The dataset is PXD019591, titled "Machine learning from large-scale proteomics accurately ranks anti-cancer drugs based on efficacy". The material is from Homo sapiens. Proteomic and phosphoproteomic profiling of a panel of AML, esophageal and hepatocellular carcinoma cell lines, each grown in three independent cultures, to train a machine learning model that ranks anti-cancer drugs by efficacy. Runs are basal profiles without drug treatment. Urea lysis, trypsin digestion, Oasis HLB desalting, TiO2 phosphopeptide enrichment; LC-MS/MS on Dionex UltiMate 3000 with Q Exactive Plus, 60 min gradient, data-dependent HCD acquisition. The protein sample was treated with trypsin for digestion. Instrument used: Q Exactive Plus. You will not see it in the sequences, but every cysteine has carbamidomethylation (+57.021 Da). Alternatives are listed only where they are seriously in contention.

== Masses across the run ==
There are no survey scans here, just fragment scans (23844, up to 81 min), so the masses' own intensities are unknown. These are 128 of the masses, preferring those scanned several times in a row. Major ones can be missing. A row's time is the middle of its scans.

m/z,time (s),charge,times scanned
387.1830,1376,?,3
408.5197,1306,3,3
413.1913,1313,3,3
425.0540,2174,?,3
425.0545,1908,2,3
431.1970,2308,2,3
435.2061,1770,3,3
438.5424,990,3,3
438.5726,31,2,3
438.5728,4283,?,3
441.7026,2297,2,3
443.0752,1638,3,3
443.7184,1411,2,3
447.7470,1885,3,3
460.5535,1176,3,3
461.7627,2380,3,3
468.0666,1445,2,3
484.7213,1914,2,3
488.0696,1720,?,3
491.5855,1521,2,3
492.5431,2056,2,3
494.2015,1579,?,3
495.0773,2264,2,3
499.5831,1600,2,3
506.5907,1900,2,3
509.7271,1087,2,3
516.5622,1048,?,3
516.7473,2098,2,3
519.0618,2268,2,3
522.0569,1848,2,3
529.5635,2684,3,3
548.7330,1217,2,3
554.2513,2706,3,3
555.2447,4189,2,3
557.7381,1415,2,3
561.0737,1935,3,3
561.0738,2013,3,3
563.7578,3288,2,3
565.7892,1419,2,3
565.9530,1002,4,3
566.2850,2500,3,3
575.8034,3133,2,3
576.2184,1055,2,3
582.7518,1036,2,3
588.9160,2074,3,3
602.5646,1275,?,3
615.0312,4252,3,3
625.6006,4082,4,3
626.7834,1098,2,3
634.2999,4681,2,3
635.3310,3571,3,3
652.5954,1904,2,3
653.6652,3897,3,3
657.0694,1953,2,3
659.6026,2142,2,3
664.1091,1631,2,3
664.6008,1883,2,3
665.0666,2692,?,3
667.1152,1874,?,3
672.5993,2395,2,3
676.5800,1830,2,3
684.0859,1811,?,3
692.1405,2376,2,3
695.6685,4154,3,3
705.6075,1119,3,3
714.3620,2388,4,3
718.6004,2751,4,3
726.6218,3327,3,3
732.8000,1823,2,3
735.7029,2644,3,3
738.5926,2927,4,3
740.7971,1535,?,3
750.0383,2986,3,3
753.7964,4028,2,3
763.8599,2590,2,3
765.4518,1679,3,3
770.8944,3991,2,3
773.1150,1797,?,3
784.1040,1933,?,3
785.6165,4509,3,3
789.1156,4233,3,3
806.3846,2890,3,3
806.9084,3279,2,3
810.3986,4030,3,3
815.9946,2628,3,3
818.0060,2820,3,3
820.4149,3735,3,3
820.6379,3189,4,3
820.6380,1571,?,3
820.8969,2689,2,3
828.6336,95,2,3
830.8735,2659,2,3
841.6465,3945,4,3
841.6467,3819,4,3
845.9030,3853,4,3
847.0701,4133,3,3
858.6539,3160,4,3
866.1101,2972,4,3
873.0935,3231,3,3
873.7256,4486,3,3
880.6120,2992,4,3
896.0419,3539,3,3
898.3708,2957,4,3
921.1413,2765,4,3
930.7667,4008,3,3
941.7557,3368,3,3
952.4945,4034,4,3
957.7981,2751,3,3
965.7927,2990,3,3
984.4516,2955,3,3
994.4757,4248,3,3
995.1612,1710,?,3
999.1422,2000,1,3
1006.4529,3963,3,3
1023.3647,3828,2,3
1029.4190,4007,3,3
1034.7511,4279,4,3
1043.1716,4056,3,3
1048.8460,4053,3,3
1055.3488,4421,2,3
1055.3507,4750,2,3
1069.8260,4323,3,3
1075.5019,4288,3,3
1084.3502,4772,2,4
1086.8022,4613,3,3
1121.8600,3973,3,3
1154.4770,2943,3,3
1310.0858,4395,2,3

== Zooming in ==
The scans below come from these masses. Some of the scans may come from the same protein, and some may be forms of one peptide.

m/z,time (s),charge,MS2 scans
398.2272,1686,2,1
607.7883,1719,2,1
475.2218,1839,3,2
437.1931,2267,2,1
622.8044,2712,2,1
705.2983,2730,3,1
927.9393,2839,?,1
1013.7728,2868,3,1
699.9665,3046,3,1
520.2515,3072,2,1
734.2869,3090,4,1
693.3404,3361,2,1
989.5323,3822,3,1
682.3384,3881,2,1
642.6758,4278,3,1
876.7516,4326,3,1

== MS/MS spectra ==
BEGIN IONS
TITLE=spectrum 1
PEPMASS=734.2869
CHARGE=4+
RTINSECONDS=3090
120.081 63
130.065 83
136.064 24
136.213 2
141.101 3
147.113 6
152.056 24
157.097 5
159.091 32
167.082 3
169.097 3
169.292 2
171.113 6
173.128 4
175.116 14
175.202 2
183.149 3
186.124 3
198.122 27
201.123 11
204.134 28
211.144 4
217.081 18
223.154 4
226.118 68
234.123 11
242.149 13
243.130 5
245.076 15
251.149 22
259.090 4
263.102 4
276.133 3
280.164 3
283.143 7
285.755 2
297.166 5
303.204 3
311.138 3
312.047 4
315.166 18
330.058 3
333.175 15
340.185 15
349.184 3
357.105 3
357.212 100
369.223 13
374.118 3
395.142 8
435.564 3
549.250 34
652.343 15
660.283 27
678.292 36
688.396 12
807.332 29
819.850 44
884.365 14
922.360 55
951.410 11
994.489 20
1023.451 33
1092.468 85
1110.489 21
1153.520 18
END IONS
Annotation:
147.113 y1 +K
204.134 y2 +G
333.175 y3 +E
549.250 y5 +SE
678.292 y6 +E
807.332 y7 +E
922.360 y8 +D
251.149 b2 +LH
1153.520 b10
186.124 y2-18
315.166 y3-18
660.283 y6-18
884.365 b15-98^2
223.154 a2
374.118 internal DEE
120.081 imm. F
159.091 imm. W
Candidates:
- LHKTEDGGWEWS(ph)DDEFDEESEEGK - fairly high, 85%

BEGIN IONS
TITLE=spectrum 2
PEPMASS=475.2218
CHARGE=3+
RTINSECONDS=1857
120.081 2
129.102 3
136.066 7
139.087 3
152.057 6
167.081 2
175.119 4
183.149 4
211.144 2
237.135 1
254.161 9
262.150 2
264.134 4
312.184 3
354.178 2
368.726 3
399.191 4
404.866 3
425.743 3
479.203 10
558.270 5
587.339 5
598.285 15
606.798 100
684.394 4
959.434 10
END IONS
Annotation:
175.119 y1 +R
262.150 y2 +S
479.203 y4 +GC
211.144 b2 +IP
959.434 y9-98
558.270 y10-98^2
606.798 y11-98^2
183.149 a2
254.161 internal PR
Candidates:
- IPRPSVS(ph)QGCSR - low, 60%
- IPRPS(ph)VSQGCSR - very low, 35%

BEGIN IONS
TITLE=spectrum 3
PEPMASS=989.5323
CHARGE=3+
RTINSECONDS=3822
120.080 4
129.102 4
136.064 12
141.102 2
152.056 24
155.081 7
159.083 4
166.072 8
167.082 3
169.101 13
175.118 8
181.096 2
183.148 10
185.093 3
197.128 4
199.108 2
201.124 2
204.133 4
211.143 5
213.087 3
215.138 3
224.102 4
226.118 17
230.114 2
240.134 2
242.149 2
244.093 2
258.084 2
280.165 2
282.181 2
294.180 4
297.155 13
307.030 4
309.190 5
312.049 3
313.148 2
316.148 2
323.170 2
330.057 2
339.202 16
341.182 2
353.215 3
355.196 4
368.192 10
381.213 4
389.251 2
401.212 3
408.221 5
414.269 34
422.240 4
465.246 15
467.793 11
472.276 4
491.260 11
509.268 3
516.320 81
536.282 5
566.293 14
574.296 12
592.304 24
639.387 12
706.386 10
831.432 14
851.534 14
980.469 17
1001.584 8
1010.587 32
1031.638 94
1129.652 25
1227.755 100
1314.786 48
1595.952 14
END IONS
Annotation:
175.118 y1 +R
389.251 y3 +TL
639.387 y5 +HL
467.793 y8^2 +PVV
1031.638 y9 +P
516.320 y9^2
1227.755 y11 +PV
1314.786 y12 +S
1595.952 y15 +PAL
1010.587 y21^2
1001.584 y21-18^2
381.213 b4-98
509.268 b5-98
155.081 internal PG
167.082 internal SP-18
181.096 internal TP-18
183.148 internal PL-28
185.093 internal SP
197.128 internal PV
199.108 internal TP
201.124 internal LS
211.143 internal PL
215.138 internal LT
226.118 internal APG
230.114 internal QT
240.134 internal PAA
242.149 internal LQ
282.181 internal PAL
294.180 internal PVP
297.155 internal AAPG
339.202 internal PLQ
341.182 internal TPAA
368.192 internal PGAAA
465.246 internal PAAPGA
Candidates:
- TS(ph)PLQTPAAPGAAAGPALSPVPPVVHLTLR - low, 45%
- TSPLQT(ph)PAAPGAAAGPALSPVPPVVHLTLR - very low, 35%
- T(ph)SPLQTPAAPGAAAGPALSPVPPVVHLTLR - very low, 5%

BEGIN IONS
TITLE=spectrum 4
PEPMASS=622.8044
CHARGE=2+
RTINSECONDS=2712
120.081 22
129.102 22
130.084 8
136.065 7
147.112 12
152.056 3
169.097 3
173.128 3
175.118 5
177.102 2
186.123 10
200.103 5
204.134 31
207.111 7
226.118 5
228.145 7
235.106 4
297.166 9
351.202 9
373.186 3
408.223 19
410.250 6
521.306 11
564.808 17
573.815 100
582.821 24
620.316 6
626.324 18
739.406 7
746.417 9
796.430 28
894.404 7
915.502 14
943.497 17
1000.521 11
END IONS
Annotation:
147.112 y1 +K
204.134 y2 +G
351.202 y3 +F
408.223 y4 +G
521.306 y5 +I
228.145 b2 +RA
894.404 b8
129.102 y1-18
130.084 y1-17
186.123 y2-18
297.166 b3-98
410.250 b4-98
626.324 b6-98
739.406 b7-98
796.430 b8-98
943.497 b9-98
1000.521 b10-98
573.815 precursor-98^2
120.081 imm. F
Candidates:
- RAS(ph)LSEIGFGK - fairly high, 90%
- RASLS(ph)EIGFGK - very low, 5%

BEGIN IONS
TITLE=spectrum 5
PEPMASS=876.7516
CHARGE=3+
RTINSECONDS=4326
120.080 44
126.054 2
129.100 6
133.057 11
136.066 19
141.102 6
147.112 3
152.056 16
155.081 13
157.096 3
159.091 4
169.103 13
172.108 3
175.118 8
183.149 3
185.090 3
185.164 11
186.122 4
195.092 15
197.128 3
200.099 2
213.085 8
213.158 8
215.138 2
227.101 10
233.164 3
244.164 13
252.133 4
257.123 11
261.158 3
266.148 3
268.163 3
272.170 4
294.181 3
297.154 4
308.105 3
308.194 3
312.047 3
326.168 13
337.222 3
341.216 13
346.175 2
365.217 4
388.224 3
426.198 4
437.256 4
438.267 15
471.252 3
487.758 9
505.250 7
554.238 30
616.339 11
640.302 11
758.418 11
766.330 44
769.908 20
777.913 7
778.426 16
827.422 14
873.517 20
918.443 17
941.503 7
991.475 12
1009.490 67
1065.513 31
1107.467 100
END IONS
Annotation:
147.112 y1 +K
244.164 y2 +P
1107.467 y9
554.238 y9^2
213.158 b2 +VL
341.216 b3 +Q
616.339 b5 +QF
758.418 b7 +AA
918.443 b8 +C
1065.513 b9 +F
129.100 y1-18
1009.490 y9-98
505.250 y9-98^2
185.164 a2
197.128 internal TL-18
215.138 internal TL
233.164 internal FL-28
257.123 internal QQ
261.158 internal FL
297.154 internal PAQ
308.105 internal CF
426.198 internal PAQE
120.080 imm. F
Candidates:
- VLQQFAACFLETLPAQEEQT(ph)PK - fairly high, 90%

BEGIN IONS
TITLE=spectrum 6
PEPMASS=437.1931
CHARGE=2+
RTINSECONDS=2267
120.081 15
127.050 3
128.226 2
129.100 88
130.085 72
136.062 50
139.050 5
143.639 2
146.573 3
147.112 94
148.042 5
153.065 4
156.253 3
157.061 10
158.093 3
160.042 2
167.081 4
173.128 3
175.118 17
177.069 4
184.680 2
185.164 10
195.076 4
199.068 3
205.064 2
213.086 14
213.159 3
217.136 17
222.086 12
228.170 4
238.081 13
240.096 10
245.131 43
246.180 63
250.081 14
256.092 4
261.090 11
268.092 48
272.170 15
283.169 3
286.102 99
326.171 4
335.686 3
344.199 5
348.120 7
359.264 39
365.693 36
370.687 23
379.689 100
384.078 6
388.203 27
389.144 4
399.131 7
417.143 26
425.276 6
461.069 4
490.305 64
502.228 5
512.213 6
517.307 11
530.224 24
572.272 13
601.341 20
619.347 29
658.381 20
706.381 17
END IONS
Annotation:
147.112 y1 +K
246.180 y2 +V
359.264 y3 +L
490.305 y4 +M
619.347 y5 +E
706.381 y6 +S
384.078 b3 +S(ph)SE
130.085 y1-17
228.170 y2-18
601.341 y5-18
157.061 b2-98
286.102 b3-98
417.143 b4-98
530.224 b5-98
388.203 precursor-98^2
185.164 internal LV-28
213.159 internal LV
217.136 internal ML-28
245.131 internal ML
261.090 internal EM
344.199 internal MLV
348.120 internal SEM
Candidates:
- S(ph)SEMLVK - fairly high, 85%
- SS(ph)EMLVK - very low, 10%

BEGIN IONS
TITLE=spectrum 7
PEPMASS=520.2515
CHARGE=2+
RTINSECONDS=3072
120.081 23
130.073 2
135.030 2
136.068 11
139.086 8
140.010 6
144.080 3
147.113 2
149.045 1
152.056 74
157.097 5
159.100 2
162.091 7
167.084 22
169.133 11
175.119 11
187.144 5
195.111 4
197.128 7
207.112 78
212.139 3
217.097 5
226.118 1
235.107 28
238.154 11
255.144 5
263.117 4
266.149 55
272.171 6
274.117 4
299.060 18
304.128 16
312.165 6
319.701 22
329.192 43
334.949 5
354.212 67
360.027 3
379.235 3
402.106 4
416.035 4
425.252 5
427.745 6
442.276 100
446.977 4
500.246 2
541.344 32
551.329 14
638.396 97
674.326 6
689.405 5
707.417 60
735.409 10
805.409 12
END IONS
Annotation:
175.119 y1 +R
272.171 y2 +P
329.192 y3 +G
442.276 y4 +L
541.344 y5 +V
638.396 y6 +P
319.701 y6^2
235.107 b2 +SF
402.106 b3 +S(ph)
255.144 y2-17
312.165 y3-17
425.252 y4-17
707.417 y7-98
354.212 y7-98^2
427.745 y8-98^2
217.097 b2-18
304.128 b3-98
500.246 b5-98
207.112 a2
169.133 internal PV-28
197.128 internal PV
120.081 imm. F
Candidates:
- SFS(ph)PVLGPR - high, 99%

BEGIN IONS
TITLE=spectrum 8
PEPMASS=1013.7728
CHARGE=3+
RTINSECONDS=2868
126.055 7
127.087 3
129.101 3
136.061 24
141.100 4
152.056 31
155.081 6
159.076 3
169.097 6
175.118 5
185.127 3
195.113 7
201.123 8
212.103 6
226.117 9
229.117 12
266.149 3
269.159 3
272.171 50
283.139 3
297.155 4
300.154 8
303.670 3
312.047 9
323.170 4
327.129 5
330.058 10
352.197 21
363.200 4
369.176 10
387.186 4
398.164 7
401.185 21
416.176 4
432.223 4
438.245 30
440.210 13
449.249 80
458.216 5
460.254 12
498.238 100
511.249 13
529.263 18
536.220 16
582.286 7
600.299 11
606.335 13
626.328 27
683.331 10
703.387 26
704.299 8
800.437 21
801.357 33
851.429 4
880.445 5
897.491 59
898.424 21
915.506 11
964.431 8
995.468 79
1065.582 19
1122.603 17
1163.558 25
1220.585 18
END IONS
Annotation: -
Candidates: not identified

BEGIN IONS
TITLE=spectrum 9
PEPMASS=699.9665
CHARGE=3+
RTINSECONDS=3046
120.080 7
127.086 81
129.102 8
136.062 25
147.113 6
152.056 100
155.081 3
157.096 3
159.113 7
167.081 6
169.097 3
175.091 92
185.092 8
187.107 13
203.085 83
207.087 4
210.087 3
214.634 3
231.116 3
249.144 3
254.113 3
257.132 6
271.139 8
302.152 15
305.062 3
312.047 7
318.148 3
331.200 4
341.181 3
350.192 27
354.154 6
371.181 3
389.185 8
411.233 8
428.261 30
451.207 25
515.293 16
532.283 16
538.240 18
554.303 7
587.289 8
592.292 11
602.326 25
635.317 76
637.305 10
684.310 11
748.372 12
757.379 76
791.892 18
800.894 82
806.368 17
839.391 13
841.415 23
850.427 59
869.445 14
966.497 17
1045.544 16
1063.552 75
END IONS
Annotation:
428.261 y4
214.634 y4^2
515.293 y5 +S
602.326 y6 +S
350.192 y7^2 +P
203.085 b2 +AM
302.152 b3 +V
389.185 b4 +S
411.233 y4-17
249.144 y5-18^2
869.445 y9-98
966.497 y10-98
1063.552 y11-98
532.283 y11-98^2
684.310 y13-98^2
806.368 y15-98^2
839.391 b8-98
175.091 a2
318.148 internal MVS
341.181 internal SPGV
120.080 imm. F
Candidates:
- AMVSPFHS(ph)PPST(ph)PSSPGVR - low, 60%
- AMVSPFHS(ph)PPS(ph)TPSSPGVR - very low, 35%

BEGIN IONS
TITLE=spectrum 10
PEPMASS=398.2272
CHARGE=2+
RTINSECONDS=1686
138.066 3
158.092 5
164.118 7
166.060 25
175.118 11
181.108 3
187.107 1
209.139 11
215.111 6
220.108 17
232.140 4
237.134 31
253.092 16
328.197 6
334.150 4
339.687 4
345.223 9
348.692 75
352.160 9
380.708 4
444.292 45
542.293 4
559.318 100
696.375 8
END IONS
Annotation:
175.118 y1 +R
232.140 y2 +G
345.223 y3 +L
444.292 y4 +V
559.318 y5 +D
696.375 y6 +H
348.692 y6^2
237.134 b2 +VH
352.160 b3 +D
158.092 y1-17
215.111 y2-17
328.197 y3-17
542.293 y5-17
339.687 y6-18^2
334.150 b3-18
209.139 a2
253.092 internal HD
Candidates:
- VHDVLGR - high, 99%

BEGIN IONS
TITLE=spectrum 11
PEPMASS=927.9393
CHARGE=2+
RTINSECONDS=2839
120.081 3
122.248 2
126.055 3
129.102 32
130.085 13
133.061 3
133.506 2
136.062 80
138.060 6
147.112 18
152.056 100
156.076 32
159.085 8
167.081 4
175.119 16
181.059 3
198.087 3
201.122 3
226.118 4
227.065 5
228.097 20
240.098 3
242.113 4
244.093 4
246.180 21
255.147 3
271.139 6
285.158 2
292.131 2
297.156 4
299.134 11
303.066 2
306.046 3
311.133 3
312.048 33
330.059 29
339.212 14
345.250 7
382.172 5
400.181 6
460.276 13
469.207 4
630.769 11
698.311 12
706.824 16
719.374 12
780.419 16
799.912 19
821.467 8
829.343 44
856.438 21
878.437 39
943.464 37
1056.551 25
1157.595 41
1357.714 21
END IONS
Annotation:
147.112 y1 +K
246.180 y2 +V
345.250 y3 +V
460.276 y4 +D
719.374 y6 +CV
856.438 y7 +H
943.464 y8 +S
1056.551 y9 +L
1157.595 y10 +T
1357.714 y12 +SL
129.102 y1-18
130.085 y1-17
799.912 y15-98^2
228.097 b3-98
299.134 b4-98
400.181 b5-98
706.824 b14-98^2
Candidates:
- SAS(ph)ATSLTLSHCVDVVK - low, 55%
- SASAT(ph)SLTLSHCVDVVK - very low, 35%

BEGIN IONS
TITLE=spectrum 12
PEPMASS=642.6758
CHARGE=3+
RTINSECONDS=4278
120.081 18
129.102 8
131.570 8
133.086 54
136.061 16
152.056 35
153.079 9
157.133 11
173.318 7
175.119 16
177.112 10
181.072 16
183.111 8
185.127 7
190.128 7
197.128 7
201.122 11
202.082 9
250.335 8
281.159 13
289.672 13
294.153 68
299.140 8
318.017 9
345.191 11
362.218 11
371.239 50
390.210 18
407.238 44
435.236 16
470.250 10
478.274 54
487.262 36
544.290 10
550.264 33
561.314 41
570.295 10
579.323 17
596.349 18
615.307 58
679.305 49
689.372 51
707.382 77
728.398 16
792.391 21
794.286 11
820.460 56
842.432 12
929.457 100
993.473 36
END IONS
Annotation:
175.119 y1 +R
435.236 y3 +IM(ox)
550.264 y4 +D
679.305 y5 +E
792.391 y6 +L
993.473 y8 +SN
181.072 b1 +(carb)-H
294.153 b2 +L
407.238 b3 +I
478.274 b4 +A
579.323 b5 +T
707.382 b6 +Q
820.460 b7 +L
371.239 y3-64
615.307 y5-64
842.432 y7-64
561.314 b5-18
281.159 b5-18^2
689.372 b6-18
345.191 b6-18^2
153.079 a1
157.133 internal IA-28
183.111 internal LS-18
185.127 internal IA
201.122 internal LS
202.082 internal SN
Candidates:
- (carb)-HLIATQLLSNLEDIM(ox)R - fairly high, 90%

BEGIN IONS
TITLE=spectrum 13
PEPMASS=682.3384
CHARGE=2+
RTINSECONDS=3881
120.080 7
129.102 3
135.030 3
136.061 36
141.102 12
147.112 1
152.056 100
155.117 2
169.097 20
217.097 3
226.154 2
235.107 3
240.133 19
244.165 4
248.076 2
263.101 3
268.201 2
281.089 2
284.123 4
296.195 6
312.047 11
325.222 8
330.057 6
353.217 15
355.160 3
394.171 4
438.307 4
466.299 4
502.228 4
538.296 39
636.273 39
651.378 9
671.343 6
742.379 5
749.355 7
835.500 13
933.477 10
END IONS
Annotation:
147.112 y1 +K
244.165 y2 +P
636.273 y6
749.355 y7 +L
933.477 y9 +AL
263.101 b2 +FD
502.228 b5 +PAA
129.102 y1-18
226.154 y2-18
538.296 y6-98
651.378 y7-98
835.500 y9-98
235.107 a2
240.133 internal PAA
284.123 internal DPA
353.217 internal PAAL
355.160 internal DPAA
466.299 internal PAALL
120.080 imm. F
Candidates:
- FDPAALLPGAS(ph)PK - high, 99%

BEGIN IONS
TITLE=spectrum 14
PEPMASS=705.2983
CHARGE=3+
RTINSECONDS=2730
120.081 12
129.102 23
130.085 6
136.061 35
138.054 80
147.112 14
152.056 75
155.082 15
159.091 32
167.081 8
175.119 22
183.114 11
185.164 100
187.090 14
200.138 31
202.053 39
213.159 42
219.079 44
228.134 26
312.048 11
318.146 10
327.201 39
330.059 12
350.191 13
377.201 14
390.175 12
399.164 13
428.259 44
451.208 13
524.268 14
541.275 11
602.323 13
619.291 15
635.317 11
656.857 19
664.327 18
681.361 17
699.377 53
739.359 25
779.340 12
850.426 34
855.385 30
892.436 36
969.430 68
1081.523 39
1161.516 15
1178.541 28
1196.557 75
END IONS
Annotation:
175.119 y1 +R
428.259 y4 +PGV
602.323 y6 +SS
699.377 y7 +P
350.191 y7^2
1161.516 y11
219.079 b2 +AM(ox)
318.146 b3 +V
681.361 y7-18
155.082 b2-64
855.385 b8-98
120.081 imm. F
Candidates:
- AM(ox)VS(ph)PFHSPPST(ph)PSSPGVR - very low, 25%
- AM(ox)VSPFHS(ph)PPST(ph)PSSPGVR - very low, 15%
- AM(ox)VS(ph)PFHSPPS(ph)TPSSPGVR - very low, 15%
- AM(ox)VS(ph)PFHS(ph)PPSTPSSPGVR - very low, 15%
Looks chimeric with: VINLNDNTFTEK, 2+, precursor 704.36. Ions: y1 147.112, b2 213.159, b3 327.201, y3 377.201, y4 524.268, y6 739.359

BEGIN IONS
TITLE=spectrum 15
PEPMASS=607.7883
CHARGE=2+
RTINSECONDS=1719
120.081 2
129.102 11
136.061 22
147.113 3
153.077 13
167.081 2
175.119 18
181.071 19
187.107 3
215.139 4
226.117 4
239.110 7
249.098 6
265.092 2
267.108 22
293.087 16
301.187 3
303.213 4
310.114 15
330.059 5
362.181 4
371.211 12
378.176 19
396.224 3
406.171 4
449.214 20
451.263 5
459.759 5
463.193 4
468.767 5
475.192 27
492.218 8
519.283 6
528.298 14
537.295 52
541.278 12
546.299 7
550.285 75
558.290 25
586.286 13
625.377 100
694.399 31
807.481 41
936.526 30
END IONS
Annotation: -
Candidates: none found

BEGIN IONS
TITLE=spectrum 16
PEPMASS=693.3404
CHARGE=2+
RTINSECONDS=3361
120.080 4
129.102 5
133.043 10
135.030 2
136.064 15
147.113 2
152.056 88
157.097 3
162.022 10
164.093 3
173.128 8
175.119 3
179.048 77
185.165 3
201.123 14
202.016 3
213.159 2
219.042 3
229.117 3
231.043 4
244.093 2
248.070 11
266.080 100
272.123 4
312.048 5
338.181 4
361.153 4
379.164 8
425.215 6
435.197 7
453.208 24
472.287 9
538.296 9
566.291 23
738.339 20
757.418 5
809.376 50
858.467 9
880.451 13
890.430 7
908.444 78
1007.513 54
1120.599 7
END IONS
Annotation:
179.048 y1 +C
266.080 y2 +S
379.164 y3 +I
229.117 b2 +DL
453.208 b4 +SH
566.291 b5 +I
738.339 b7 +GD
809.376 b8 +A
908.444 b9 +V
1007.513 b10 +V
1120.599 b11 +I
248.070 y2-18
361.153 y3-18
435.197 b4-18
890.430 b9-18
201.123 a2
425.215 a4
538.296 a5
880.451 a9
185.165 internal VI-28
213.159 internal VI
244.093 internal GDA
338.181 internal LSH
133.043 imm. C(cam)
Candidates:
- DLSHIGDAVVISC - high, 99%

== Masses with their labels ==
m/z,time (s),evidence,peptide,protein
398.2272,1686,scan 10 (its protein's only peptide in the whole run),VHDVLGR,CTSC (rests on one peptide)
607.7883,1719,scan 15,unknown,-
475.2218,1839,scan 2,IPRPSVS(ph)QGCSR (site uncertain),CLASP2
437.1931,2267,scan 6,S(ph)SEMLVK (site uncertain),KLC2
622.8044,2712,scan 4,RAS(ph)LSEIGFGK (site uncertain),CDK17
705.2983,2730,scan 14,AM(ox)VS(ph)PFHSPPST(ph)PSSPGVR (only a guess),"RCSD1, if the peptide is right"
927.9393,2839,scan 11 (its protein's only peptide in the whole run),SAS(ph)ATSLTLSHCVDVVK (site uncertain),ATG16L2 (rests on one peptide)
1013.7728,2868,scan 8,unknown,-
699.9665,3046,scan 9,AMVSPFHS(ph)PPST(ph)PSSPGVR (site uncertain),RCSD1
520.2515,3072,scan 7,SFS(ph)PVLGPR,ZDHHC8
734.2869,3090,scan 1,LHKTEDGGWEWS(ph)DDEFDEESEEGK,OXSR1
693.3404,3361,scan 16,DLSHIGDAVVISC,PCNA
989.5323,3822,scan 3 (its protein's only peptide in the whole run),TS(ph)PLQTPAAPGAAAGPALSPVPPVVHLTLR (site uncertain),BCL2 (rests on one peptide)
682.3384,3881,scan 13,FDPAALLPGAS(ph)PK,RCSD1
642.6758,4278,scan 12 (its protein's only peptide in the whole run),(carb)-HLIATQLLSNLEDIM(ox)R,ADGRE5 (rests on one peptide)
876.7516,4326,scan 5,VLQQFAACFLETLPAQEEQT(ph)PK,CHAF1A

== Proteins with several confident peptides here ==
- Scans 9 and 13: 2 peptides of CapZ-interacting protein (RCSD1, Q6JBY9). These scans cover residues 95-107 and 113-131 of its 416 residues. Scan 14 may belong here too.